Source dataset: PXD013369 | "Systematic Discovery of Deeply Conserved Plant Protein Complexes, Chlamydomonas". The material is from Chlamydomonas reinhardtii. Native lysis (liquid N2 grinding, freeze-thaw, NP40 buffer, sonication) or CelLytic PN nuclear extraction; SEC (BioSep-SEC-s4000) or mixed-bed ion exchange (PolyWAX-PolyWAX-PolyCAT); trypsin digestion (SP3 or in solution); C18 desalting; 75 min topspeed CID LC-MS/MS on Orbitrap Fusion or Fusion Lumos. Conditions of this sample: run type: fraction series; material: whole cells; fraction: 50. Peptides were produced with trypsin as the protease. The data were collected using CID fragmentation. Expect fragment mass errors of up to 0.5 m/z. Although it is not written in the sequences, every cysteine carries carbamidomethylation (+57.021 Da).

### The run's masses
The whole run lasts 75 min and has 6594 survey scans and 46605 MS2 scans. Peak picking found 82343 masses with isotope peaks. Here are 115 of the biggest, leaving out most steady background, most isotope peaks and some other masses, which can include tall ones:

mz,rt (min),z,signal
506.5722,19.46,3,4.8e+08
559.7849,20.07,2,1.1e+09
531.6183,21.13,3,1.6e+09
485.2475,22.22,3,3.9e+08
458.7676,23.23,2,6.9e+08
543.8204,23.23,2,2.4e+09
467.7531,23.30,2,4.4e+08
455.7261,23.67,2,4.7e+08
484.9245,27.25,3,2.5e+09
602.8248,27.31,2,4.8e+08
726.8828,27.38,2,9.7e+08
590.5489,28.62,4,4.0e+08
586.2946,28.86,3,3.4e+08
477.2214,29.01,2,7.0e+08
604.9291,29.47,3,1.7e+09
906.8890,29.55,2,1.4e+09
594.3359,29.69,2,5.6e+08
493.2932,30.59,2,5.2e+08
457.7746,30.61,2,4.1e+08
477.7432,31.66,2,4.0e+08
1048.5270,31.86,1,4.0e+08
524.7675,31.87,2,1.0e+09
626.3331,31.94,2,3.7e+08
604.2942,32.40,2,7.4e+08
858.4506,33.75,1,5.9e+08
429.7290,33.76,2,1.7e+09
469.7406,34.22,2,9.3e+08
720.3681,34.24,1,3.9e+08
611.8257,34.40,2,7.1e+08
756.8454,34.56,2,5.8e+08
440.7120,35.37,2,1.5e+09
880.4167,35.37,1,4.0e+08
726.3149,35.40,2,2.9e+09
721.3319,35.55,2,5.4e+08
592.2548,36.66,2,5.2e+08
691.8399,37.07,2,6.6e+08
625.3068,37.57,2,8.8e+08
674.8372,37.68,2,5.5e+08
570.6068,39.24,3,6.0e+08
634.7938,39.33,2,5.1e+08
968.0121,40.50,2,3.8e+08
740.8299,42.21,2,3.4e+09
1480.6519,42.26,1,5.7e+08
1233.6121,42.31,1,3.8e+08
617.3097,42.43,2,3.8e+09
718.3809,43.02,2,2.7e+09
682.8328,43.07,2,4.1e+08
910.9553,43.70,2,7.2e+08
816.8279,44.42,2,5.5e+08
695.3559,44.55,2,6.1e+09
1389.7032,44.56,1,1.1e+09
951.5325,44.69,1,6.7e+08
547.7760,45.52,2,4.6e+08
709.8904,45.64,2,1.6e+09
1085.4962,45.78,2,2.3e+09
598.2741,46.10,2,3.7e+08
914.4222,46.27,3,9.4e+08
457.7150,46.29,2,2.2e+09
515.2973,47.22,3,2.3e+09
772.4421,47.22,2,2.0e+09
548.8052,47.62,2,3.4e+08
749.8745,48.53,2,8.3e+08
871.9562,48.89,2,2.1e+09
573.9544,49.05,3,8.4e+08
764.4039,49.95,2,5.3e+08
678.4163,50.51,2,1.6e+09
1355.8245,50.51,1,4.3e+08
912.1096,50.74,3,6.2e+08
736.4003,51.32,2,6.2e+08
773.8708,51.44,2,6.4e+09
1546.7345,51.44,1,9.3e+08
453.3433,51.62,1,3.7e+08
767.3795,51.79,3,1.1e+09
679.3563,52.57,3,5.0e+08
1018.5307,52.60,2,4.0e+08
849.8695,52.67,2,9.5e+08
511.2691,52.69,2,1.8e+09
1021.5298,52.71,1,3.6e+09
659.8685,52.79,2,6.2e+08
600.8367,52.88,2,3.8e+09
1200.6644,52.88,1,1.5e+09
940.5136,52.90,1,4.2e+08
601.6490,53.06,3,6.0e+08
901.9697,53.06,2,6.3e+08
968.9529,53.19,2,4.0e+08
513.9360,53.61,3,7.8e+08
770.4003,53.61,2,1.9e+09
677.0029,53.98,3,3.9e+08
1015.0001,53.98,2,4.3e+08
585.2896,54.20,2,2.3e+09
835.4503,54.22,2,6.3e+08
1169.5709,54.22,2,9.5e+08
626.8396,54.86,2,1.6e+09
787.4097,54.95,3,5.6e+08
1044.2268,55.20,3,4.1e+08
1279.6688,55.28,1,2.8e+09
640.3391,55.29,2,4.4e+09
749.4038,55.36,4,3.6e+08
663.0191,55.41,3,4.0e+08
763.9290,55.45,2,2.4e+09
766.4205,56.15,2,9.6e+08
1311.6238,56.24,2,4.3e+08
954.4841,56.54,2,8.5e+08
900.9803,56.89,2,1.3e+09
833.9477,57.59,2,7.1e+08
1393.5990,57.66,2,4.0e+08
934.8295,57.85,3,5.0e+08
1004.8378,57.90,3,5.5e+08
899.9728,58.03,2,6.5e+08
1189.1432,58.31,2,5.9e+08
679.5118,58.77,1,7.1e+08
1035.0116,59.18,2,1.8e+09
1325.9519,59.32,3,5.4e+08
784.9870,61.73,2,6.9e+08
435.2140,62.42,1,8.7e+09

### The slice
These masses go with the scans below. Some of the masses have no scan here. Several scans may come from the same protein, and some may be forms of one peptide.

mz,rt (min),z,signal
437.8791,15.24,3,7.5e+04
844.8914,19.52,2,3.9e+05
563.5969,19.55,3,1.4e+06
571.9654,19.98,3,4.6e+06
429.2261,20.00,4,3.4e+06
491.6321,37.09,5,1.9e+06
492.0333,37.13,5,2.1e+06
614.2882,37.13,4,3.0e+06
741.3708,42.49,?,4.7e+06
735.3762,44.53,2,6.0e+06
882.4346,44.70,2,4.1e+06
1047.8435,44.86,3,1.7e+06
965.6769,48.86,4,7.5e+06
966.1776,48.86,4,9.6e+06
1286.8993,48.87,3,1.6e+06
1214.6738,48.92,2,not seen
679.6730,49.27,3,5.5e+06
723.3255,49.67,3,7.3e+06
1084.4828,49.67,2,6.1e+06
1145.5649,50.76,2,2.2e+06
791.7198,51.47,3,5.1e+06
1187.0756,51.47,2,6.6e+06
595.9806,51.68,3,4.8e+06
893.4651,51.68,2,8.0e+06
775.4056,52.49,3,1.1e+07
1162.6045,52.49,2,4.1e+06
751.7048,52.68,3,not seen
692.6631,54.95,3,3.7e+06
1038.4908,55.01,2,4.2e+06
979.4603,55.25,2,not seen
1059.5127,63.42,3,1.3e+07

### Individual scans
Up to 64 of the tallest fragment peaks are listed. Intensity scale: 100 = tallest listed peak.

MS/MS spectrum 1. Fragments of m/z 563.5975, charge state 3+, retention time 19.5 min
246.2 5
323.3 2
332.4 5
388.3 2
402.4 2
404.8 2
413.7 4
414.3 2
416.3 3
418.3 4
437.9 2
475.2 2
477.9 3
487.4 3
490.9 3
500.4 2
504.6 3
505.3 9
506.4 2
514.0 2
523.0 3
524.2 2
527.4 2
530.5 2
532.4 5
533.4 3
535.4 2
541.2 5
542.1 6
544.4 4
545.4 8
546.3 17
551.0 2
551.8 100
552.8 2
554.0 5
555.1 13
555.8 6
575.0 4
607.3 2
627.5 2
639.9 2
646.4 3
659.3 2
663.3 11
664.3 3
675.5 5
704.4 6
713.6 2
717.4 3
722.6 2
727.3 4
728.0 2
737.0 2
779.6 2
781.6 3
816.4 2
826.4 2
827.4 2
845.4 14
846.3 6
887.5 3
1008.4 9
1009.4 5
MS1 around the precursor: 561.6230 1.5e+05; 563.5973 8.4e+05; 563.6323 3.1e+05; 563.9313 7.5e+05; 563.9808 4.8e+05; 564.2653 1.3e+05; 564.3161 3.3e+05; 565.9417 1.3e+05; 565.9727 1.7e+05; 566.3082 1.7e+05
Candidate: EPIAHEGEYTGSGDVK
Certainty: 0.99
Protein: 2-oxoglutarate dehydrogenase, mitochondrial (CHLRE_12g537200v5, A0A2K3D581)
What each peak is: 246.2 -> y2; 418.3 -> y4; 505.3 -> y5; 663.3 -> y7; 826.4 -> y8; 413.7 -> y8++; 675.5 -> y13++; 487.4 -> y5-H2O; 544.4 -> y6-H2O; 545.4 -> y6-NH3; 659.3 -> b6-H2O; 845.4 -> b8-H2O; 1008.4 -> b9-H2O; 555.1 -> b10-H2O++; 506.4 -> y5 isotope; 664.3 -> y7 isotope; 827.4 -> y8 isotope; 846.3 -> b8-H2O isotope; 1009.4 -> b9-H2O isotope

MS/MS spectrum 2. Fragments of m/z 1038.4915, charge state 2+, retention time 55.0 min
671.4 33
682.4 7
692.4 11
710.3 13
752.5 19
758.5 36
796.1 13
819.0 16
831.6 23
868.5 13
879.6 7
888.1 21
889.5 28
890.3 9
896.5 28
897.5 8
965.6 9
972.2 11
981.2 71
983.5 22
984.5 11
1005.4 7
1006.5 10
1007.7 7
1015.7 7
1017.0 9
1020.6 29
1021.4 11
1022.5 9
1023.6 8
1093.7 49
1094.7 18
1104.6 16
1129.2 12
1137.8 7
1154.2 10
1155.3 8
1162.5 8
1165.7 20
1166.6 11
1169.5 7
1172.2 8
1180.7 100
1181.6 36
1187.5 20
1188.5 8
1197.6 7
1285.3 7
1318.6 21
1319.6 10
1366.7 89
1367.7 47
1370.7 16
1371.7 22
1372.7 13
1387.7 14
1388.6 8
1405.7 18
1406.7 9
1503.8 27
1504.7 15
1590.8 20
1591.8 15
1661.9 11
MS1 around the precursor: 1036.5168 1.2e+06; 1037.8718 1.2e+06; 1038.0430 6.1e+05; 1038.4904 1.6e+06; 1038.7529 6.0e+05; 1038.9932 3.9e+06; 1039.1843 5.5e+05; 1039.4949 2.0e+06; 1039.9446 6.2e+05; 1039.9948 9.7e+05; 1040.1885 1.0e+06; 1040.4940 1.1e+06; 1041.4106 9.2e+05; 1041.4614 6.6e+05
Candidate: DWLASHWSGFMSPAQLSR
Certainty: 0.99
Protein: 2-oxoglutarate dehydrogenase, mitochondrial (CHLRE_12g537200v5, A0A2K3D581)
What each peak is: 671.4 -> y6; 758.5 -> y7; 889.5 -> y8; 1093.7 -> y10; 1180.7 -> y11; 1366.7 -> y12; 1503.8 -> y13; 752.5 -> y13++; 1590.8 -> y14; 796.1 -> y14++; 1661.9 -> y15; 831.6 -> y15++; 888.1 -> y16++; 981.2 -> y17++; 710.3 -> b6; 896.5 -> b7; 983.5 -> b8; 1187.5 -> b10; 1318.6 -> b11; 1405.7 -> b12; 692.4 -> b6-H2O; 965.6 -> b8-H2O; 1169.5 -> b10-H2O; 1387.7 -> b12-H2O; 682.4 -> a6; 868.5 -> a7; 890.3 -> y8 isotope; 897.5 -> b7 isotope; 984.5 -> b8 isotope; 1094.7 -> y10 isotope; 1181.6 -> y11 isotope; 1188.5 -> b10 isotope; 1319.6 -> b11 isotope; 1367.7 -> y12 isotope; 1406.7 -> b12 isotope; 1504.7 -> y13 isotope; 1591.8 -> y14 isotope

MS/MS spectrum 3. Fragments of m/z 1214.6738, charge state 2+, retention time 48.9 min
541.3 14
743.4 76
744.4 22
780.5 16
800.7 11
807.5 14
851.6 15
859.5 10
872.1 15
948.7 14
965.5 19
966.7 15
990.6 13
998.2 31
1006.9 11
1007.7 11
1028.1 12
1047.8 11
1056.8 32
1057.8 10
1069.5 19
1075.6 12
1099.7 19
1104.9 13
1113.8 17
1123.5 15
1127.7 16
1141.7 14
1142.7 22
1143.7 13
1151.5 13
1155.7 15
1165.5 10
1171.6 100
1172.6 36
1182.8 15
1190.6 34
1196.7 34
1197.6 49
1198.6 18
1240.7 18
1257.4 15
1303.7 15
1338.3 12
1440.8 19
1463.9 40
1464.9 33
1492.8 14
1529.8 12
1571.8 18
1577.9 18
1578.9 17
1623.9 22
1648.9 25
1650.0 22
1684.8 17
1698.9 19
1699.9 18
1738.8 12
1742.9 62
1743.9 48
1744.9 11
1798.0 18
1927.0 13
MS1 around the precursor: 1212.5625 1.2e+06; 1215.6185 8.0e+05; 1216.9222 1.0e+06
Candidate: MVHLSLVANPSHLEAVNTVVLGK
Certainty: 0.90
Protein: 2-oxoglutarate dehydrogenase, mitochondrial (CHLRE_12g537200v5, A0A2K3D581)
What each peak is: 1142.7 -> y11; 1463.9 -> y14; 1577.9 -> y15; 1648.9 -> y16; 1099.7 -> y21++; 780.5 -> b7; 851.6 -> b8; 965.5 -> b9; 800.7 -> b15++; 1698.9 -> b16; 1056.8 -> b20++; 1141.7 -> b22++; 1571.8 -> a15; 966.7 -> b9 isotope; 1143.7 -> y11 isotope; 1464.9 -> y14 isotope; 1578.9 -> y15 isotope; 1650.0 -> y16 isotope; 1699.9 -> b16 isotope

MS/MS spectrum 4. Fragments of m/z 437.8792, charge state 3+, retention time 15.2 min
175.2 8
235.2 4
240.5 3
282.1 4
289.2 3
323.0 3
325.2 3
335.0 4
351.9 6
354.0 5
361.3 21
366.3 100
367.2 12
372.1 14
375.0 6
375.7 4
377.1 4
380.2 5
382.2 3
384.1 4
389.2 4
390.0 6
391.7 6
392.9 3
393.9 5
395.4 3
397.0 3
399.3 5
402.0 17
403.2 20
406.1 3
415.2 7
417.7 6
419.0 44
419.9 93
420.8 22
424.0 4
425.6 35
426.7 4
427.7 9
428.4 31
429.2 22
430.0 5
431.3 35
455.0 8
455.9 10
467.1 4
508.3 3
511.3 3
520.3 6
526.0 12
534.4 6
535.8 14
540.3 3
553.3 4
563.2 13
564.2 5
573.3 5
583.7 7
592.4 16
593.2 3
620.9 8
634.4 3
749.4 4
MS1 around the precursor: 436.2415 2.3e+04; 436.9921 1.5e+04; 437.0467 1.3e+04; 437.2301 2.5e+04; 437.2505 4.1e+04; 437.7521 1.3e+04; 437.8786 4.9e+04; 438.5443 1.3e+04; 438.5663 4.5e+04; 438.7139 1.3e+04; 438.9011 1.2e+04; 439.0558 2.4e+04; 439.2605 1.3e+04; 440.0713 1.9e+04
Candidate: AGLSHSPVCNGGR
Certainty: 0.99
Protein: LciB (Pmp1, Q0ZAI6)
What each peak is: 175.2 -> y1; 289.2 -> y3; 403.2 -> y4; 563.2 -> y5; 535.8 -> y10++; 592.4 -> y11++; 553.3 -> b6; 749.4 -> b8; 366.3 -> b8-H2O++; 564.2 -> y5 isotope

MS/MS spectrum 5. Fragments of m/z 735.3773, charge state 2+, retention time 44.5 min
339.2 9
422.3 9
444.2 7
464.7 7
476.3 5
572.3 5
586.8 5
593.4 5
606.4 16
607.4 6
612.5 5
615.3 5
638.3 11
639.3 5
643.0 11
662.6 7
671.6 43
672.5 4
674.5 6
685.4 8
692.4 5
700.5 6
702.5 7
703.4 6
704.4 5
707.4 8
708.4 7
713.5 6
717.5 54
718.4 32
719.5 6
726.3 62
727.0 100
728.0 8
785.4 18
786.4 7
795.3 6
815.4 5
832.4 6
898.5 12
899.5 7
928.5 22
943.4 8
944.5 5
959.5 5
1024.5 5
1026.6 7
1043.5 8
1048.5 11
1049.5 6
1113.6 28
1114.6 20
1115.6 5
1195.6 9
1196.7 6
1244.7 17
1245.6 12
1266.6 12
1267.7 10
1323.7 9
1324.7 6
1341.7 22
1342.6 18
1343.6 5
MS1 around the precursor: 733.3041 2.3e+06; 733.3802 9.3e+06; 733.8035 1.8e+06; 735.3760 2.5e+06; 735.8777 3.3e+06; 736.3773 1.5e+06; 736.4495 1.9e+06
Candidate: KPMSQIFSEFAGK
Certainty: 0.99
Protein: 2-oxoglutarate dehydrogenase, mitochondrial (CHLRE_12g537200v5, A0A2K3D581)
What each peak is: 422.3 -> y4; 638.3 -> y6; 785.4 -> y7; 898.5 -> y8; 1026.6 -> y9; 1113.6 -> y10; 1244.7 -> y11; 1341.7 -> y12; 671.6 -> y12++; 444.2 -> b4; 572.3 -> b5; 685.4 -> b6; 832.4 -> b7; 1048.5 -> b9; 1195.6 -> b10; 1266.6 -> b11; 1323.7 -> b12; 339.2 -> b3-H2O; 815.4 -> b7-NH3; 726.3 -> parent-H2O++; 639.3 -> y6 isotope; 786.4 -> y7 isotope; 899.5 -> y8 isotope; 1049.5 -> b9 isotope; 1114.6 -> y10 isotope; 1196.7 -> b10 isotope; 1245.6 -> y11 isotope; 1267.7 -> b11 isotope; 1342.6 -> y12 isotope

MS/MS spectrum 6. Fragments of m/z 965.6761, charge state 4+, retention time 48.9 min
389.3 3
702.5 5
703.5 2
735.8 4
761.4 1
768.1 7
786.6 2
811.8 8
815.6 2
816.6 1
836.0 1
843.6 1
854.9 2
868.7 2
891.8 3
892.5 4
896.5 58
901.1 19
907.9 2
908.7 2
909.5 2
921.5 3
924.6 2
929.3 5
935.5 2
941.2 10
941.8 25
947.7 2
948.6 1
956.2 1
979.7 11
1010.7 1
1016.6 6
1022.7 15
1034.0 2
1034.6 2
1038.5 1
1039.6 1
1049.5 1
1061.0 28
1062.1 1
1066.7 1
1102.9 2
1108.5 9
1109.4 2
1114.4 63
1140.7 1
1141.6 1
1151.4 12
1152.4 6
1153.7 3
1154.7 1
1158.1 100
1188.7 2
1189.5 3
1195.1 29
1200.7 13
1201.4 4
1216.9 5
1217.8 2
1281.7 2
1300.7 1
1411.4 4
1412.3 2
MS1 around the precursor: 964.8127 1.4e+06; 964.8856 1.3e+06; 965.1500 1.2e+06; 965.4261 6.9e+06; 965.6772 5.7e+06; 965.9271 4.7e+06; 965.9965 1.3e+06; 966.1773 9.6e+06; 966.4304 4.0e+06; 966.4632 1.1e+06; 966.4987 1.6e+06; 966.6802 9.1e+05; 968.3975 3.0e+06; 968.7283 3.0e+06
Candidate: FLQMCDENPYEMPHHDEAQWFSGGHLGTQIQR as its M+1 isotope
Certainty: 0.80
Competing matches: another sequence or form, 0.20
Protein: 2-oxoglutarate dehydrogenase, mitochondrial (CHLRE_12g537200v5, A0A2K3D581), if the peptide is right
What each peak is: 702.5 -> y6; 815.6 -> y7; 1153.7 -> y11; 1034.0 -> y18++; 1151.4 -> y20++; 1216.9 -> y21++; 811.8 -> y21+++; 1411.4 -> y24++; 941.2 -> y24+++; 1200.7 -> y30+++; 389.3 -> b3; 924.6 -> b7; 703.5 -> y6 isotope; 816.6 -> y7 isotope; 1154.7 -> y11 isotope

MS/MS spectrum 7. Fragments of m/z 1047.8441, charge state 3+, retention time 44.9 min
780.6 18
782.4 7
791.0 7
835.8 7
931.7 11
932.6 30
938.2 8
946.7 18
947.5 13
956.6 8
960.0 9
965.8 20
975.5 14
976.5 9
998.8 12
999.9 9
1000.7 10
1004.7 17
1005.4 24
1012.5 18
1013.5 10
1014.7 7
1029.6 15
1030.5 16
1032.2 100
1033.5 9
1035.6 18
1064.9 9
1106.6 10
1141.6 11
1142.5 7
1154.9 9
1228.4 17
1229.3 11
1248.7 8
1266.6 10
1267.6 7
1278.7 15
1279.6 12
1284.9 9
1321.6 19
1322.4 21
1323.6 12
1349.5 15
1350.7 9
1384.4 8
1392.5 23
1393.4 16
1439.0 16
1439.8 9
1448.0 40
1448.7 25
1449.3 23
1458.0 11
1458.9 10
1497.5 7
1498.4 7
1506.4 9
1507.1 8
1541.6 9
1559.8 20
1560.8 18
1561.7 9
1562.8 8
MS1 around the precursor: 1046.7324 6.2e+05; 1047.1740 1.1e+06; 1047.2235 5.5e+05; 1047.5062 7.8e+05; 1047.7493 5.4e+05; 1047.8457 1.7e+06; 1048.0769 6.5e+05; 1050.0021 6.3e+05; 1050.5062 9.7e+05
Candidate: KPMSQIFSEFAGKEPIAHEGEYTGSGDVK as its M+2 isotope
Certainty: 0.99
Protein: 2-oxoglutarate dehydrogenase, mitochondrial (CHLRE_12g537200v5, A0A2K3D581)
What each peak is: 1012.5 -> y10; 1141.6 -> y11; 1278.7 -> y12; 1349.5 -> y13; 1559.8 -> y15; 780.6 -> y15++; 1154.9 -> y22++; 1228.4 -> y23++; 1284.9 -> y24++; 1392.5 -> y26++; 1458.0 -> y27++; 1506.4 -> y28++; 1266.6 -> b11; 791.0 -> b14++; 931.7 -> b17++; 1064.9 -> b19++; 1448.0 -> b27++; 835.8 -> y16-H2O++; 1030.5 -> b9-H2O; 1248.7 -> b11-H2O; 1013.5 -> y10 isotope; 1142.5 -> y11 isotope; 1267.6 -> b11 isotope; 1279.6 -> y12 isotope; 1350.7 -> y13 isotope; 1560.8 -> y15 isotope

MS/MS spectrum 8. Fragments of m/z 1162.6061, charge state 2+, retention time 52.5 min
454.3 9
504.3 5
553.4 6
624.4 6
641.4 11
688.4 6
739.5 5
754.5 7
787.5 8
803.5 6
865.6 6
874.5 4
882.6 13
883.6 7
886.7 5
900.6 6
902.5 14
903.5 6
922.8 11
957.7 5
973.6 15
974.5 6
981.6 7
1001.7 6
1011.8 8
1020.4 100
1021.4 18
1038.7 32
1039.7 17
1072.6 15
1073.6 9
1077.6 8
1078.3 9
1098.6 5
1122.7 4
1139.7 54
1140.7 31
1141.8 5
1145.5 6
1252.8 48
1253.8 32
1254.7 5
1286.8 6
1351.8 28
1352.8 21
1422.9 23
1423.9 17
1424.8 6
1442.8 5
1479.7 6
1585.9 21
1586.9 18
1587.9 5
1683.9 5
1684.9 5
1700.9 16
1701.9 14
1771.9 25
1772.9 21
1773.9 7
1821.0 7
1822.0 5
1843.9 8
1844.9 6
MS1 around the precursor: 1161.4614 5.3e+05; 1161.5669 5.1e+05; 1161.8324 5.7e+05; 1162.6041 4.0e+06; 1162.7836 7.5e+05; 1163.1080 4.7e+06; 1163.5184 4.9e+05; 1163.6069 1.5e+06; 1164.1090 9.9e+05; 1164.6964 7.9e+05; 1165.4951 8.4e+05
Candidate: AVDPAVADYAVITGVQIHNWGK
Certainty: 0.99
Protein: LciB (Pmp1, Q0ZAI6)
What each peak is: 504.3 -> y4; 641.4 -> y5; 754.5 -> y6; 882.6 -> y7; 981.6 -> y8; 1038.7 -> y9; 1139.7 -> y10; 1252.8 -> y11; 1351.8 -> y12; 1422.9 -> y13; 1585.9 -> y14; 1700.9 -> y15; 1771.9 -> y16; 886.7 -> y16++; 1020.4 -> y19++; 1077.6 -> y20++; 454.3 -> b5; 553.4 -> b6; 739.5 -> b8; 902.5 -> b9; 973.6 -> b10; 1072.6 -> b11; 1286.8 -> b13; 1442.8 -> b15; 1821.0 -> b18; 865.6 -> y7-NH3; 1122.7 -> y10-NH3; 874.5 -> a9; 883.6 -> y7 isotope; 903.5 -> b9 isotope; 974.5 -> b10 isotope; 1039.7 -> y9 isotope; 1073.6 -> b11 isotope; 1140.7 -> y10 isotope; 1253.8 -> y11 isotope; 1352.8 -> y12 isotope; 1423.9 -> y13 isotope; 1586.9 -> y14 isotope; 1701.9 -> y15 isotope; 1772.9 -> y16 isotope; 1822.0 -> b18 isotope

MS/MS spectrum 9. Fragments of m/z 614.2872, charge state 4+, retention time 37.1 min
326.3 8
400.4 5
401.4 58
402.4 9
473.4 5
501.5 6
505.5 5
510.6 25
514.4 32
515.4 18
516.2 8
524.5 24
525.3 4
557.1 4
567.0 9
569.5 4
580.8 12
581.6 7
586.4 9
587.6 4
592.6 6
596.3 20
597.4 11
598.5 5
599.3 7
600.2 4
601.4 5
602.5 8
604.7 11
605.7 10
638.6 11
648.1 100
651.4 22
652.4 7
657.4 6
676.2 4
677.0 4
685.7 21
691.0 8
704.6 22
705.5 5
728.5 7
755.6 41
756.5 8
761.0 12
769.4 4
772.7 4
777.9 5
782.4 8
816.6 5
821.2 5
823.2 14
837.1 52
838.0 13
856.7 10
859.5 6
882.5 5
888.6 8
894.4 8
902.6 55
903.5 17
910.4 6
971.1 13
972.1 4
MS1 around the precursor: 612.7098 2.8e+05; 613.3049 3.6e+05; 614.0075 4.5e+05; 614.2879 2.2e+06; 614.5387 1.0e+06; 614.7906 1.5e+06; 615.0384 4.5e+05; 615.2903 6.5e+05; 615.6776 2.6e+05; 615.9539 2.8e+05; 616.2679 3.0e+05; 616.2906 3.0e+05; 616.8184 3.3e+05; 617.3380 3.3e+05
Candidate: LRETYCSHIGYEYMHIPER
Certainty: 0.99
Protein: 2-oxoglutarate dehydrogenase, mitochondrial (CHLRE_12g537200v5, A0A2K3D581)
What each peak is: 401.4 -> y3; 514.4 -> y4; 651.4 -> y5; 326.3 -> y5++; 782.4 -> y6; 648.1 -> y10++; 704.6 -> y11++; 816.6 -> y13++; 910.4 -> b7; 524.5 -> b8++; 580.8 -> b9++; 691.0 -> b11++; 755.6 -> b12++; 837.1 -> b13++; 902.6 -> b14++; 971.1 -> b15++; 685.7 -> b16+++; 761.0 -> b18+++; 402.4 -> y3 isotope; 652.4 -> y5 isotope

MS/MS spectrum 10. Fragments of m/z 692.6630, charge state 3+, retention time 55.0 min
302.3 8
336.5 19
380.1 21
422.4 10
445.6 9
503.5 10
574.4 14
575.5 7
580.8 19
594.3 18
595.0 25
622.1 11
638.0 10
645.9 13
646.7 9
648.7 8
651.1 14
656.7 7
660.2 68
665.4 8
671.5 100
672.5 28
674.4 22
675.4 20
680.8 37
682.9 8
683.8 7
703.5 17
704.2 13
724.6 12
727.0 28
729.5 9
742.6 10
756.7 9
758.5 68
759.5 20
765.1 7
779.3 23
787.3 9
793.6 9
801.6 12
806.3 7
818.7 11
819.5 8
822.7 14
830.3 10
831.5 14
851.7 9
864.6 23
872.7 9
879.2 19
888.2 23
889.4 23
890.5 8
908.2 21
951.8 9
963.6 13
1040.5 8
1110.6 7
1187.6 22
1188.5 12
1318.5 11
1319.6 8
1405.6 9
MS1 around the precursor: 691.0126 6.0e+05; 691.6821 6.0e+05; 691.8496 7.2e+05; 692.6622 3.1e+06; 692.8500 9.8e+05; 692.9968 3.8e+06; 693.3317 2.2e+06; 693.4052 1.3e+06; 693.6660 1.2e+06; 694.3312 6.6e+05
The same neutral mass as scan 2, in a different charge state and at about the same time. Recurring here: that scan's b10, b11, b12, y6, y7, y8, y15++ and y16++.
Candidate: DWLASHWSGFMSPAQLSR
Certainty: 0.99
Protein: 2-oxoglutarate dehydrogenase, mitochondrial (CHLRE_12g537200v5, A0A2K3D581)
What each peak is: 503.5 -> y4; 574.4 -> y5; 671.5 -> y6; 336.5 -> y6++; 758.5 -> y7; 889.4 -> y8; 831.5 -> y15++; 888.2 -> y16++; 302.3 -> b2; 1040.5 -> b9; 1187.6 -> b10; 594.3 -> b10++; 1318.5 -> b11; 660.2 -> b11++; 1405.6 -> b12; 703.5 -> b12++; 851.7 -> b15++; 908.2 -> b16++; 951.8 -> b17++; 879.2 -> y16-H2O++; 651.1 -> b11-H2O++; 575.5 -> y5 isotope; 672.5 -> y6 isotope; 759.5 -> y7 isotope; 890.5 -> y8 isotope; 1188.5 -> b10 isotope; 1319.6 -> b11 isotope

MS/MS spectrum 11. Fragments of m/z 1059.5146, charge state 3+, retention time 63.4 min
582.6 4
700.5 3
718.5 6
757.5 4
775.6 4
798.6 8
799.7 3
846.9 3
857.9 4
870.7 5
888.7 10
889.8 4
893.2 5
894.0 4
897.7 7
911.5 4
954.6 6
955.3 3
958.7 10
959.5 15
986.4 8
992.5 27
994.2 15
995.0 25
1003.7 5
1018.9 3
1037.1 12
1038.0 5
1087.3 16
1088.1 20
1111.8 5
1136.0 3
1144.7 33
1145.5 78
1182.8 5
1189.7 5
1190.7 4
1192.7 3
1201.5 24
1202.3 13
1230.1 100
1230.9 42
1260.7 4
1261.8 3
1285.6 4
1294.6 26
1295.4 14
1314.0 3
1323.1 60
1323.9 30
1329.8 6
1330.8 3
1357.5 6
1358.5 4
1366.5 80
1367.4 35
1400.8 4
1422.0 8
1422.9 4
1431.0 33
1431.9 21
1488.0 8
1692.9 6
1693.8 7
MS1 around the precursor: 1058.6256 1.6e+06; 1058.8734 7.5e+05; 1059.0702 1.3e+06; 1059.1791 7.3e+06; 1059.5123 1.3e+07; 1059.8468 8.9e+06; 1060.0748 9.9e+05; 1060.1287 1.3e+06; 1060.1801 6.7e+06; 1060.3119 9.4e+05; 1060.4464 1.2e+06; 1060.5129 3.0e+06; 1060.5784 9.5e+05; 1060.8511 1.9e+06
Candidate: AMIESGEGLDWAMAEALAFATLVSEGNHVR as its M+1 isotope
Certainty: 0.99
Protein: 2-oxoglutarate dehydrogenase, mitochondrial (CHLRE_12g537200v5, A0A2K3D581)
What each peak is: 798.6 -> y7; 1111.8 -> y10; 1182.8 -> y11; 1329.8 -> y12; 1400.8 -> y13; 893.2 -> y17++; 958.7 -> y18++; 994.2 -> y19++; 1087.3 -> y20++; 1144.7 -> y21++; 1201.5 -> y22++; 1230.1 -> y23++; 1294.6 -> y24++; 1323.1 -> y25++; 1366.5 -> y26++; 1431.0 -> y27++; 1260.7 -> b12; 888.7 -> b17++; 992.5 -> y9-H2O; 799.7 -> y7 isotope; 1261.8 -> b12 isotope; 1330.8 -> y12 isotope

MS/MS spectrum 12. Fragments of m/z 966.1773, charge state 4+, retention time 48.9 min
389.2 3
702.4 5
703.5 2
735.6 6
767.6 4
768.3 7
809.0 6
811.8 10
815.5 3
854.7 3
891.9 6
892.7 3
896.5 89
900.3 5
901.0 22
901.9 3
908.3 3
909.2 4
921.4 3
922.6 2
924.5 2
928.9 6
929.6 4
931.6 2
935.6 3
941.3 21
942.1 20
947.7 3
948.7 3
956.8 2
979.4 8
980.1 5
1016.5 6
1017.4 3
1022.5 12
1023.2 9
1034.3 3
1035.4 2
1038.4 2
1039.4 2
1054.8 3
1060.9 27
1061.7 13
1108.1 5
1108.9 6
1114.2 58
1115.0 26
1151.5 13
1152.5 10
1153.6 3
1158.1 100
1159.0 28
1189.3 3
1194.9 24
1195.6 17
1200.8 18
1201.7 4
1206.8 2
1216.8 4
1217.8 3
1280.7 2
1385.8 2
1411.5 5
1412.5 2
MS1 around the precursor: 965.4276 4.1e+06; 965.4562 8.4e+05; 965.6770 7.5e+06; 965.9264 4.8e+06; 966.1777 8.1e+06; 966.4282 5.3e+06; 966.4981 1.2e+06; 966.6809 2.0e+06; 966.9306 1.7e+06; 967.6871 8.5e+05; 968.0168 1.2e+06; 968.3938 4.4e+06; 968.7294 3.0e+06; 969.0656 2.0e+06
Candidate: FLQMCDENPYEMPHHDEAQWFSGGHLGTQIQR as its M+3 isotope
Certainty: 0.40
Competing matches: FLQMCDENPYEMPHHDEAQ[+0.9840]WFSGGHLGTQIQR as its M+2 isotope, 0.35; FLQMCDEN[+0.9840]PYEMPHHDEAQWFSGGHLGTQIQR as its M+2 isotope, 0.15
Protein: 2-oxoglutarate dehydrogenase, mitochondrial (CHLRE_12g537200v5, A0A2K3D581)
What each peak is (top candidate): 702.4 -> y6; 815.5 -> y7; 1216.8 -> y21++; 811.8 -> y21+++; 941.3 -> y24+++; 1022.5 -> y26+++; 1060.9 -> y27+++; 389.2 -> b3; 924.5 -> b7; 1038.4 -> b8; 1114.2 -> y28+++ or b18-H2O++; 1151.5 -> y20++ or y29-H2O+++; 703.5 -> y6 isotope

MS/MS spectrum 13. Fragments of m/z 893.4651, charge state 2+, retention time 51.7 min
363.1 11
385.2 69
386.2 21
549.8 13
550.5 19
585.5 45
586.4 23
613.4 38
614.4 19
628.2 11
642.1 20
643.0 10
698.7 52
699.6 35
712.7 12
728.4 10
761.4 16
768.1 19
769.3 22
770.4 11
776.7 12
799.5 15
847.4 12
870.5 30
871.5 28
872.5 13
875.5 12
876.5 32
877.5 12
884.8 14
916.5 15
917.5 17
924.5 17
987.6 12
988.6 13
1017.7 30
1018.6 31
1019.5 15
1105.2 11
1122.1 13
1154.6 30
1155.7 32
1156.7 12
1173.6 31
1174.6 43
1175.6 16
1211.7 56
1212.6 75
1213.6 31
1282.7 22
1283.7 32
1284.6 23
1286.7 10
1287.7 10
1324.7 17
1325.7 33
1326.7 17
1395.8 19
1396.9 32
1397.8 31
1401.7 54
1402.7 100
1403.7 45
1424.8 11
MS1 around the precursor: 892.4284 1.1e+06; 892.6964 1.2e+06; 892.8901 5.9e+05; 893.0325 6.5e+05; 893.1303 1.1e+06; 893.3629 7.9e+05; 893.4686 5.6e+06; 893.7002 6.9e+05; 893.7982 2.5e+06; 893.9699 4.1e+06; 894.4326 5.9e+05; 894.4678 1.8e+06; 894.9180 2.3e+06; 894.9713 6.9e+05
Candidate: AYQVLGHFAADLDPLR
Certainty: 0.99
Protein: 2-oxoglutarate dehydrogenase, mitochondrial (CHLRE_12g537200v5, A0A2K3D581)
What each peak is: 385.2 -> y3; 613.4 -> y5; 728.4 -> y6; 799.5 -> y7; 870.5 -> y8; 1017.7 -> y9; 1154.6 -> y10; 1211.7 -> y11; 1324.7 -> y12; 712.7 -> y13++; 776.7 -> y14++; 363.1 -> b3; 769.3 -> b7; 916.5 -> b8; 987.6 -> b9; 1173.6 -> b11; 1286.7 -> b12; 1401.7 -> b13; 884.8 -> parent-H2O++; 386.2 -> y3 isotope; 770.4 -> b7 isotope

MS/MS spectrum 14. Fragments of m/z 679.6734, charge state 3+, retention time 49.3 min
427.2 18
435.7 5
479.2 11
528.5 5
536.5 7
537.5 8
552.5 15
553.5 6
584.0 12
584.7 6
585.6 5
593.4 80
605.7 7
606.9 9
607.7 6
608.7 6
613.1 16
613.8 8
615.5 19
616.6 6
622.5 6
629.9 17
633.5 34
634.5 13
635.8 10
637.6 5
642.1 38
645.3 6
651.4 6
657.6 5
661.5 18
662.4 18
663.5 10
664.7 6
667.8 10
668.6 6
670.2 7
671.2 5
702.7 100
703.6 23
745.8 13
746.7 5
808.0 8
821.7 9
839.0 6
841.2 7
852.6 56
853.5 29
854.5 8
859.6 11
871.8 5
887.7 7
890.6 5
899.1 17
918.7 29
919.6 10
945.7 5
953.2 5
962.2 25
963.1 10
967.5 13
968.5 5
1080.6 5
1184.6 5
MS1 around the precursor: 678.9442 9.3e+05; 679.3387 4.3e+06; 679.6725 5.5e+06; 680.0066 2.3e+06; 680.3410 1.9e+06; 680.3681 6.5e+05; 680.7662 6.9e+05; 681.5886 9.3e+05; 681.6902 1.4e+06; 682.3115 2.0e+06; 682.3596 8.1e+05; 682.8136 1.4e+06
Candidate: ISGHTHPPELDPAFWGFK as its M+1 isotope
Certainty: 0.99
Protein: 2-oxoglutarate dehydrogenase, mitochondrial (CHLRE_12g537200v5, A0A2K3D581)
What each peak is: 537.5 -> y4; 852.6 -> y7; 967.5 -> y8; 1080.6 -> y9; 702.7 -> y12++; 821.7 -> y14++; 918.7 -> y16++; 613.1 -> y16+++; 962.2 -> y17++; 633.5 -> b6; 1184.6 -> b11; 945.7 -> b17++; 615.5 -> b6-H2O; 584.0 -> b11-H2O++; 616.6 -> b6-H2O isotope; 634.5 -> b6 isotope; 853.5 -> y7 isotope; 968.5 -> y8 isotope

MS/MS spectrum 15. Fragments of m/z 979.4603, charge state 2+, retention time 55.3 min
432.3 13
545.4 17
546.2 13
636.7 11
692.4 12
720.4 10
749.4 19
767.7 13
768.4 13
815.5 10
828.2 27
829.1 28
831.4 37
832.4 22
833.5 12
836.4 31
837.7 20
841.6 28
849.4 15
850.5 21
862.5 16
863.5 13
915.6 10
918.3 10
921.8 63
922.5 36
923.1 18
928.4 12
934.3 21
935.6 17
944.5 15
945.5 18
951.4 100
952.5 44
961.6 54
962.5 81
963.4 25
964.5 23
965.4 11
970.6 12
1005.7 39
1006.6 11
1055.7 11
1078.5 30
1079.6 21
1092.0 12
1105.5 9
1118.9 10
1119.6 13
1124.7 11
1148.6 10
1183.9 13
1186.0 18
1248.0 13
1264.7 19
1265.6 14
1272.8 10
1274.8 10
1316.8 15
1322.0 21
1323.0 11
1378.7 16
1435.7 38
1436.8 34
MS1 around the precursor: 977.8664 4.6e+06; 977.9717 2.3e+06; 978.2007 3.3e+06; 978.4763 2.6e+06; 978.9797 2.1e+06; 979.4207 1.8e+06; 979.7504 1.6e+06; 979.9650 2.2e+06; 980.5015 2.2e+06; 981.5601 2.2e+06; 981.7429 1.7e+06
Candidate: EFFVGNWNQSGFLAEGR
Certainty: 0.99
Protein: 2-oxoglutarate dehydrogenase, mitochondrial (CHLRE_12g537200v5, A0A2K3D581)
What each peak is: 432.3 -> y4; 545.4 -> y5; 692.4 -> y6; 749.4 -> y7; 836.4 -> y8; 964.5 -> y9; 1078.5 -> y10; 1264.7 -> y11; 1378.7 -> y12; 1435.7 -> y13; 841.6 -> y15++; 862.5 -> b7-H2O; 1105.5 -> b9-NH3; 970.6 -> parent-H2O++; 965.4 -> y9 isotope; 1079.6 -> y10 isotope; 1265.6 -> y11 isotope; 1436.8 -> y13 isotope

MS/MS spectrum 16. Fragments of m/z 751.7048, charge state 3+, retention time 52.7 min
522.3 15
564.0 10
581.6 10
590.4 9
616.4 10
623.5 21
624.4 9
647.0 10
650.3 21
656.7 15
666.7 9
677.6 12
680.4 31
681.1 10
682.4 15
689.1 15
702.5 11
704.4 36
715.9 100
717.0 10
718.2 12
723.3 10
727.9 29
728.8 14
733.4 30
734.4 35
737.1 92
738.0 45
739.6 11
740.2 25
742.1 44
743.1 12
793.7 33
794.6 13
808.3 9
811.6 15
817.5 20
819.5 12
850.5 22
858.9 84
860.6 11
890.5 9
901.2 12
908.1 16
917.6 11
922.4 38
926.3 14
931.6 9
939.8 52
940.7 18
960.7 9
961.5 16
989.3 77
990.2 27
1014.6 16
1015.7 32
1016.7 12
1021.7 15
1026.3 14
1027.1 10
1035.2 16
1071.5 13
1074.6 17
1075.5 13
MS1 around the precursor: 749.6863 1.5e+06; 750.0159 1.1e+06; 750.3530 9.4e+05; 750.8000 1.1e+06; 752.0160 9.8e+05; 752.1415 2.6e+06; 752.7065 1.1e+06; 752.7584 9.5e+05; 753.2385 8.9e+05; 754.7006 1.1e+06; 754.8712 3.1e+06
Candidate: LAMSPFTAAAISNQTVQESMR
Certainty: 0.90
Protein: 2-oxoglutarate dehydrogenase, mitochondrial (CHLRE_12g537200v5, A0A2K3D581)
What each peak is: 522.3 -> y4; 650.3 -> y5; 850.5 -> y7; 590.4 -> y10++; 647.0 -> y11++; 682.4 -> y12++; 926.3 -> y17++; 1035.2 -> y19++; 819.5 -> b8; 890.5 -> b9; 702.5 -> b14++; 581.6 -> b12++ or y10-H2O++; 961.5 -> b10 or y8-NH3; 1074.6 -> b11 or y9-H2O

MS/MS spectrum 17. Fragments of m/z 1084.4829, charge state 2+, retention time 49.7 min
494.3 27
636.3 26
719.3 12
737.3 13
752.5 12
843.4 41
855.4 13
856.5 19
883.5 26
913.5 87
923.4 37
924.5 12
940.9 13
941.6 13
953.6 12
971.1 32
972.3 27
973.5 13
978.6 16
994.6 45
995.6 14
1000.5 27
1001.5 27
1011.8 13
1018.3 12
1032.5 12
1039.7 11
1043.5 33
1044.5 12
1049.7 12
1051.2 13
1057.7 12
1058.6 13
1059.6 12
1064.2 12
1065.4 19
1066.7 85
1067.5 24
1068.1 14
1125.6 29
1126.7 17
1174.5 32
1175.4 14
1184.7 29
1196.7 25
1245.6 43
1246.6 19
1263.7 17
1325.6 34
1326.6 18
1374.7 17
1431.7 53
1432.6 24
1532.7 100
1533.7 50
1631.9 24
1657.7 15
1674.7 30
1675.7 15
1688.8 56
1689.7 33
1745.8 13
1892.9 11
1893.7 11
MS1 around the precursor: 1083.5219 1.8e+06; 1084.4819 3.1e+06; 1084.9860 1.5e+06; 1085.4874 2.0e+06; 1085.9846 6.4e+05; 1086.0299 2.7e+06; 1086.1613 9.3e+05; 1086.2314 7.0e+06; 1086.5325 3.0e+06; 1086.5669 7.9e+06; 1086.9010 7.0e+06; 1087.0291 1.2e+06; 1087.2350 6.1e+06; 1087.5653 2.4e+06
Candidate: NLDHGVTGEAMAESFDAFEK
Certainty: 0.99
Protein: 2-oxoglutarate dehydrogenase, mitochondrial (CHLRE_12g537200v5, A0A2K3D581)
What each peak is: 494.3 -> y4; 843.4 -> y7; 1043.5 -> y9; 1174.5 -> y10; 1245.6 -> y11; 1374.7 -> y12; 1431.7 -> y13; 1532.7 -> y14; 1631.9 -> y15; 1688.8 -> y16; 913.5 -> y17++; 971.1 -> y18++; 636.3 -> b6; 737.3 -> b7; 923.4 -> b9; 994.6 -> b10; 1125.6 -> b11; 1196.7 -> b12; 1325.6 -> b13; 1674.7 -> b16; 1745.8 -> b17; 1892.9 -> b18; 719.3 -> b7-H2O; 1657.7 -> b16-NH3; 924.5 -> b9 isotope; 995.6 -> b10 isotope; 1044.5 -> y9 isotope; 1126.7 -> b11 isotope; 1175.4 -> y10 isotope; 1246.6 -> y11 isotope; 1326.6 -> b13 isotope; 1432.6 -> y13 isotope; 1533.7 -> y14 isotope; 1675.7 -> b16 isotope; 1689.7 -> y16 isotope

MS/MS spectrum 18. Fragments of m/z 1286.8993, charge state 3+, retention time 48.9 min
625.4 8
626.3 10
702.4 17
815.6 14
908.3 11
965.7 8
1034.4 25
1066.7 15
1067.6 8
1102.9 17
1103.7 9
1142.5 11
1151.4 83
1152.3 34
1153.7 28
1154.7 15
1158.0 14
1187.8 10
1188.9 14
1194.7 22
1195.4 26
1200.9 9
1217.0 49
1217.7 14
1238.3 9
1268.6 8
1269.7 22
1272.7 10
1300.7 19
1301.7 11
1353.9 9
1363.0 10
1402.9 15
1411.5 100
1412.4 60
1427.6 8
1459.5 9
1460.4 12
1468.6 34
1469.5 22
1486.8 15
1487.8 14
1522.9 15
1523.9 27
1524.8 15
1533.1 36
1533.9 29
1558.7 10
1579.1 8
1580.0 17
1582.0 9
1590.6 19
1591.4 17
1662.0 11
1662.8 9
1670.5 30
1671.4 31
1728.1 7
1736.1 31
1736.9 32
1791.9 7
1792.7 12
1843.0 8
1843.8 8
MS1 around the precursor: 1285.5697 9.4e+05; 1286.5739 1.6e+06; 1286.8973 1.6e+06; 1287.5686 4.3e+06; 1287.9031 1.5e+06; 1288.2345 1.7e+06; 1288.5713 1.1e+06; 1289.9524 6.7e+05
Candidate: FLQMCDENPYEMPHHDEAQWFSGGHLGTQIQR
Certainty: 0.99
Protein: 2-oxoglutarate dehydrogenase, mitochondrial (CHLRE_12g537200v5, A0A2K3D581)
What each peak is: 702.4 -> y6; 815.6 -> y7; 1066.7 -> y10; 1153.7 -> y11; 1300.7 -> y12; 1486.8 -> y13; 908.3 -> y16++; 1034.4 -> y18++; 1102.9 -> y19++; 1151.4 -> y20++; 1217.0 -> y21++; 1363.0 -> y23++; 1411.5 -> y24++; 1468.6 -> y25++; 1533.1 -> y26++; 1590.6 -> y27++; 1670.5 -> y28++; 1736.1 -> y29++; 1238.3 -> y31+++; 1427.6 -> b11; 1558.7 -> b12; 1792.7 -> b14; 1522.9 -> b25++; 1579.1 -> b26++; 1843.0 -> b31++; 1523.9 -> y26-H2O++; 965.7 -> y17++ or b15++; 1353.9 -> b21++ or y23-H2O++; 1067.6 -> y10 isotope; 1154.7 -> y11 isotope; 1301.7 -> y12 isotope; 1487.8 -> y13 isotope

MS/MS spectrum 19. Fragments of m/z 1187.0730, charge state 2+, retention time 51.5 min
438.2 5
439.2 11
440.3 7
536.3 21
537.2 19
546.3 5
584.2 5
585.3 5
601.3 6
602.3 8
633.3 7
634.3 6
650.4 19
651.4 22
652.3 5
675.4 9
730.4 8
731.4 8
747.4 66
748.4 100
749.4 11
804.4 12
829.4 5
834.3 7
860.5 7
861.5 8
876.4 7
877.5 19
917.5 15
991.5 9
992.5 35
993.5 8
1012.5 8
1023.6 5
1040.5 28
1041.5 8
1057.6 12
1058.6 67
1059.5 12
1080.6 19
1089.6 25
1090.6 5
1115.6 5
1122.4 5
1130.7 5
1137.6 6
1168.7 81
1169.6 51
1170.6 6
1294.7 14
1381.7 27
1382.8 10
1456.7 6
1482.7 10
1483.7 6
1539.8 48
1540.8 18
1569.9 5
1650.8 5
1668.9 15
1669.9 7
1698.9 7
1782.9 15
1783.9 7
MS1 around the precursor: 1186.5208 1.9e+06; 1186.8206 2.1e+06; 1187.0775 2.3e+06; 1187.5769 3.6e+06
Candidate: LKDSFNEGTSITYLEELEER
Certainty: 0.99
Protein: 2-oxoglutarate dehydrogenase, mitochondrial (CHLRE_12g537200v5, A0A2K3D581)
What each peak is: 546.3 -> y4; 675.4 -> y5; 804.4 -> y6; 917.5 -> y7; 1080.6 -> y8; 1294.7 -> y10; 1381.7 -> y11; 1482.7 -> y12; 1539.8 -> y13; 1668.9 -> y14; 1782.9 -> y15; 1130.7 -> y19++; 834.3 -> b7; 992.5 -> b9; 1456.7 -> b13; 1569.9 -> b14; 1698.9 -> b15; 1650.8 -> y14-H2O; 1057.6 -> y18-H2O++; 993.5 -> b9 isotope; 1382.8 -> y11 isotope; 1483.7 -> y12 isotope; 1540.8 -> y13 isotope; 1669.9 -> y14 isotope; 1783.9 -> y15 isotope

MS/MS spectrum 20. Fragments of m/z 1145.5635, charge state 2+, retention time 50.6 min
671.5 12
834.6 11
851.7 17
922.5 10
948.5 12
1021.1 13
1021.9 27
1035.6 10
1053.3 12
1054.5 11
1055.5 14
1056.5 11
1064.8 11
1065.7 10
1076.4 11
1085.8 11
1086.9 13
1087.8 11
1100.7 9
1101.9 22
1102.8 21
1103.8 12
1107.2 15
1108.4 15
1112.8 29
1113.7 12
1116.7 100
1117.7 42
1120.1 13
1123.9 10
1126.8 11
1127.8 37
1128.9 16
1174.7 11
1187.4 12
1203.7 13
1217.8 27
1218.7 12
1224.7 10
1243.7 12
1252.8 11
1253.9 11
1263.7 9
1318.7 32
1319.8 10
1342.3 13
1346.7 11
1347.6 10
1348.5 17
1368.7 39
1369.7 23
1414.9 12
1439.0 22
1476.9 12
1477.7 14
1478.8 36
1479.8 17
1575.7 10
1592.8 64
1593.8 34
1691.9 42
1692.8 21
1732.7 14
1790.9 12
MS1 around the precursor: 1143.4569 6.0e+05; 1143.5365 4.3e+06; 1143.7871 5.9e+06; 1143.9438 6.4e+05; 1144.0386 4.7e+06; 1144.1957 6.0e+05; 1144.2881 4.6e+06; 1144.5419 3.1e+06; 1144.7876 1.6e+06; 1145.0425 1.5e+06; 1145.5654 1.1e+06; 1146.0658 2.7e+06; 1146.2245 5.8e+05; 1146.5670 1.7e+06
Candidate: ANWQVVNCTTPANYFHVLR
Certainty: 0.99
Protein: 2-oxoglutarate dehydrogenase, mitochondrial (CHLRE_12g537200v5, A0A2K3D581)
What each peak is: 671.5 -> y5; 834.6 -> y6; 948.5 -> y7; 1116.7 -> y9; 1217.8 -> y10; 1318.7 -> y11; 1478.8 -> y12; 1592.8 -> y13; 1691.9 -> y14; 1790.9 -> y15; 1053.3 -> y17++; 1174.7 -> b10; 1055.5 -> b9-H2O; 1117.7 -> y9 isotope; 1218.7 -> y10 isotope; 1319.8 -> y11 isotope; 1479.8 -> y12 isotope; 1593.8 -> y13 isotope; 1692.8 -> y14 isotope

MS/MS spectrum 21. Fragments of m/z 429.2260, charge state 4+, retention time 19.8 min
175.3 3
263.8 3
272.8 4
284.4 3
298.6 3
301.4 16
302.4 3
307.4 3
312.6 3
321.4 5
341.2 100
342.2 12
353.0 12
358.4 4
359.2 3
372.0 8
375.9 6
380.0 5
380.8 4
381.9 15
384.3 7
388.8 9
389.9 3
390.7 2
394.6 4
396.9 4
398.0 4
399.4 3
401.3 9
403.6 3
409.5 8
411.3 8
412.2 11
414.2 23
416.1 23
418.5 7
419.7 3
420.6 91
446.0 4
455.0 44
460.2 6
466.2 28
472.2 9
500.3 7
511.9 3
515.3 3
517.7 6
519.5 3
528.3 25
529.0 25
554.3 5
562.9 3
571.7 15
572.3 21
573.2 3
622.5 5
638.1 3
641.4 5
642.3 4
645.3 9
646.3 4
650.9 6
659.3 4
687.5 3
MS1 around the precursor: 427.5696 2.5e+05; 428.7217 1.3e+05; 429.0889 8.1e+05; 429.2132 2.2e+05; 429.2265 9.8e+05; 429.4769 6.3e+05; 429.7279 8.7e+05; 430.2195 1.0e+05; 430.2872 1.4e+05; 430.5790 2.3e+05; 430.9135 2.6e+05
Candidate: YHLGTSFNRPTVHGK
Certainty: 0.99
Protein: 2-oxoglutarate dehydrogenase, mitochondrial (CHLRE_12g537200v5, A0A2K3D581)
What each peak is: 341.2 -> y3; 455.0 -> y8++; 528.3 -> y9++; 571.7 -> y10++; 381.9 -> y10+++; 472.2 -> y13+++; 414.2 -> b3; 572.3 -> b5; 659.3 -> b6; 388.8 -> y7-H2O++; 573.2 -> b5 isotope

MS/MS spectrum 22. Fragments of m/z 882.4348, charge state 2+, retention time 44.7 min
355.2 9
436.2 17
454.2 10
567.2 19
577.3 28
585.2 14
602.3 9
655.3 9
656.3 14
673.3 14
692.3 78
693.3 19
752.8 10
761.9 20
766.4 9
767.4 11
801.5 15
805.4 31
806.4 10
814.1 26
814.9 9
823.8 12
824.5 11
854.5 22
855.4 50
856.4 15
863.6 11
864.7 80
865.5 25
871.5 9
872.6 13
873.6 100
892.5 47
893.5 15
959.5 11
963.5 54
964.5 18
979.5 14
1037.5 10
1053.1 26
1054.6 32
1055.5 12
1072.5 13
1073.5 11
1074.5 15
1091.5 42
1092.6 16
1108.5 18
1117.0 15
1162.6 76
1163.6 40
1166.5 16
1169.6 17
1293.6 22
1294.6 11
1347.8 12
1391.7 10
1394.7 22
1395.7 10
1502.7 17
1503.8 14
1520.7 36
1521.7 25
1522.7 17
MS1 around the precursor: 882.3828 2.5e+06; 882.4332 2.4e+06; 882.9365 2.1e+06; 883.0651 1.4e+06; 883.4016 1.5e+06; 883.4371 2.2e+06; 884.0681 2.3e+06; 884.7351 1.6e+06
Candidate: QIQTMAQASLN[+0.9840]GFEPK
Certainty: 0.99
Protein: LciB (Pmp1, Q0ZAI6)
What each peak is: 577.3 -> y5; 692.3 -> y6; 805.4 -> y7; 892.5 -> y8; 963.5 -> y9; 1091.5 -> y10; 1162.6 -> y11; 1293.6 -> y12; 1394.7 -> y13; 1522.7 -> y14; 761.9 -> y14++; 602.3 -> b5; 673.3 -> b6; 801.5 -> b7; 872.6 -> b8; 959.5 -> b9; 1072.5 -> b10; 1391.7 -> b13; 1520.7 -> b14; 355.2 -> y3-H2O; 1074.5 -> y10-NH3; 454.2 -> b4-NH3; 585.2 -> b5-NH3; 655.3 -> b6-H2O; 656.3 -> b6-NH3; 854.5 -> b8-H2O; 855.4 -> b8-NH3; 1054.6 -> b10-H2O; 1169.6 -> b11-H2O; 1502.7 -> b14-H2O; 873.6 -> parent-H2O++; 693.3 -> y6 isotope; 806.4 -> y7 isotope; 856.4 -> b8-NH3 isotope; 893.5 -> y8 isotope; 964.5 -> y9 isotope; 1092.6 -> y10 isotope; 1163.6 -> y11 isotope; 1294.6 -> y12 isotope; 1395.7 -> y13 isotope; 1503.8 -> b14-H2O isotope; 1521.7 -> b14 isotope

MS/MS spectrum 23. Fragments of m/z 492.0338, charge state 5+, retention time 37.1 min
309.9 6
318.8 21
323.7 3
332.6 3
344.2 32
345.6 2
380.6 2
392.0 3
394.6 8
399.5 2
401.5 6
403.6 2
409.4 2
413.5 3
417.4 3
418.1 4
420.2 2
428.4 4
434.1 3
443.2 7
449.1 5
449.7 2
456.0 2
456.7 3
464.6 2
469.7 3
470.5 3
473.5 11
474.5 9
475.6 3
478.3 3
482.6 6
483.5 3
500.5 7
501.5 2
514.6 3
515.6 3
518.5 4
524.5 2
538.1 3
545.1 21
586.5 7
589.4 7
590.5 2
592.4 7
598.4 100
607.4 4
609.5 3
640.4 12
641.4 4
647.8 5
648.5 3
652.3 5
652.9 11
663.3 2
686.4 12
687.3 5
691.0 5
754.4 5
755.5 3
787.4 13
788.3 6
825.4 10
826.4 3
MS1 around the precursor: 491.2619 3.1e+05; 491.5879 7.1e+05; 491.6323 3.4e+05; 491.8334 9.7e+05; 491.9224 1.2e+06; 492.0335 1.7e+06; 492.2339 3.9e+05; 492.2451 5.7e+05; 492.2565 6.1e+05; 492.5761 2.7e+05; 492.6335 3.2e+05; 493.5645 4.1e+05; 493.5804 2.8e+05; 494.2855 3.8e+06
Candidate: LRETYCSHIGYEYMHIPER as its M+2 isotope
Certainty: 0.99
Protein: 2-oxoglutarate dehydrogenase, mitochondrial (CHLRE_12g537200v5, A0A2K3D581)
What each peak is: 473.5 -> y7++; 598.4 -> y14+++; 686.4 -> y16+++; 663.3 -> b5

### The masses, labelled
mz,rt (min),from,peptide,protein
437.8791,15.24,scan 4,AGLSHSPVCNGGR,Pmp1
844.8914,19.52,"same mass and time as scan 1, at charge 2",EPIAHEGEYTGSGDVK,"2-oxoglutarate dehydrogenase, mitochondrial (A0A2K3D581)"
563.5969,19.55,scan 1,EPIAHEGEYTGSGDVK,"2-oxoglutarate dehydrogenase, mitochondrial (A0A2K3D581)"
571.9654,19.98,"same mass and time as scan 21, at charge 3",YHLGTSFNRPTVHGK,"2-oxoglutarate dehydrogenase, mitochondrial (A0A2K3D581)"
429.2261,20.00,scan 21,YHLGTSFNRPTVHGK,"2-oxoglutarate dehydrogenase, mitochondrial (A0A2K3D581)"
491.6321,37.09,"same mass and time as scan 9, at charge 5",LRETYCSHIGYEYMHIPER,"2-oxoglutarate dehydrogenase, mitochondrial (A0A2K3D581)"
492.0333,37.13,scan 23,LRETYCSHIGYEYMHIPER as its M+2 isotope,"2-oxoglutarate dehydrogenase, mitochondrial (A0A2K3D581)"
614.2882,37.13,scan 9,LRETYCSHIGYEYMHIPER,"2-oxoglutarate dehydrogenase, mitochondrial (A0A2K3D581)"
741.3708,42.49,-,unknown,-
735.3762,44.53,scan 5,KPMSQIFSEFAGK,"2-oxoglutarate dehydrogenase, mitochondrial (A0A2K3D581)"
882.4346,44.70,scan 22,QIQTMAQASLN[+0.9840]GFEPK,Pmp1
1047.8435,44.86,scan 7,KPMSQIFSEFAGKEPIAHEGEYTGSGDVK as its M+2 isotope,"2-oxoglutarate dehydrogenase, mitochondrial (A0A2K3D581)"
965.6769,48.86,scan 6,FLQMCDENPYEMPHHDEAQWFSGGHLGTQIQR as its M+1 isotope (uncertain),"2-oxoglutarate dehydrogenase, mitochondrial (A0A2K3D581), if the peptide is right"
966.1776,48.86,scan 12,FLQMCDENPYEMPHHDEAQWFSGGHLGTQIQR as its M+3 isotope (uncertain),"2-oxoglutarate dehydrogenase, mitochondrial (A0A2K3D581)"
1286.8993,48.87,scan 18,FLQMCDENPYEMPHHDEAQWFSGGHLGTQIQR,"2-oxoglutarate dehydrogenase, mitochondrial (A0A2K3D581)"
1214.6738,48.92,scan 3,MVHLSLVANPSHLEAVNTVVLGK,"2-oxoglutarate dehydrogenase, mitochondrial (A0A2K3D581)"
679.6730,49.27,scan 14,ISGHTHPPELDPAFWGFK as its M+1 isotope,"2-oxoglutarate dehydrogenase, mitochondrial (A0A2K3D581)"
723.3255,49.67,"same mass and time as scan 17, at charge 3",NLDHGVTGEAMAESFDAFEK,"2-oxoglutarate dehydrogenase, mitochondrial (A0A2K3D581)"
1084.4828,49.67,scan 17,NLDHGVTGEAMAESFDAFEK,"2-oxoglutarate dehydrogenase, mitochondrial (A0A2K3D581)"
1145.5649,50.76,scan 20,ANWQVVNCTTPANYFHVLR,"2-oxoglutarate dehydrogenase, mitochondrial (A0A2K3D581)"
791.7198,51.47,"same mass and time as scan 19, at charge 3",LKDSFNEGTSITYLEELEER,"2-oxoglutarate dehydrogenase, mitochondrial (A0A2K3D581)"
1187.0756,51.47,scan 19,LKDSFNEGTSITYLEELEER,"2-oxoglutarate dehydrogenase, mitochondrial (A0A2K3D581)"
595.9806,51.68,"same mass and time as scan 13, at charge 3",AYQVLGHFAADLDPLR,"2-oxoglutarate dehydrogenase, mitochondrial (A0A2K3D581)"
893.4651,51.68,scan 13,AYQVLGHFAADLDPLR,"2-oxoglutarate dehydrogenase, mitochondrial (A0A2K3D581)"
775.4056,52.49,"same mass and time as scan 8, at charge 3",AVDPAVADYAVITGVQIHNWGK,Pmp1
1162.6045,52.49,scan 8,AVDPAVADYAVITGVQIHNWGK,Pmp1
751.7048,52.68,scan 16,LAMSPFTAAAISNQTVQESMR,"2-oxoglutarate dehydrogenase, mitochondrial (A0A2K3D581)"
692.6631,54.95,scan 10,DWLASHWSGFMSPAQLSR,"2-oxoglutarate dehydrogenase, mitochondrial (A0A2K3D581)"
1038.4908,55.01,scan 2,DWLASHWSGFMSPAQLSR,"2-oxoglutarate dehydrogenase, mitochondrial (A0A2K3D581)"
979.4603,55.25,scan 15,EFFVGNWNQSGFLAEGR,"2-oxoglutarate dehydrogenase, mitochondrial (A0A2K3D581)"
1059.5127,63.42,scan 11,AMIESGEGLDWAMAEALAFATLVSEGNHVR as its M+1 isotope,"2-oxoglutarate dehydrogenase, mitochondrial (A0A2K3D581)"

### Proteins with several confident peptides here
- Scans 1, 2, 3, 5, 7, 9, 10, 11, 12, 13, 14, 15, 16, 17, 18, 19, 20, 21 and 23: 16 peptides of 2-oxoglutarate dehydrogenase, mitochondrial (CHLRE_12g537200v5, A0A2K3D581). These scans cover residues 50-69, 87-106, 109-129, 136-169, 176-192, 204-222, 318-384, 579-596, 636-665 and 792-842 of its 1042 residues. Scan 6 may belong here too.
- Scans 4, 8 and 22: 3 peptides of LciB (Pmp1, Q0ZAI6). These scans cover residues 158-170, 281-302 and 343-358 of its 448 residues.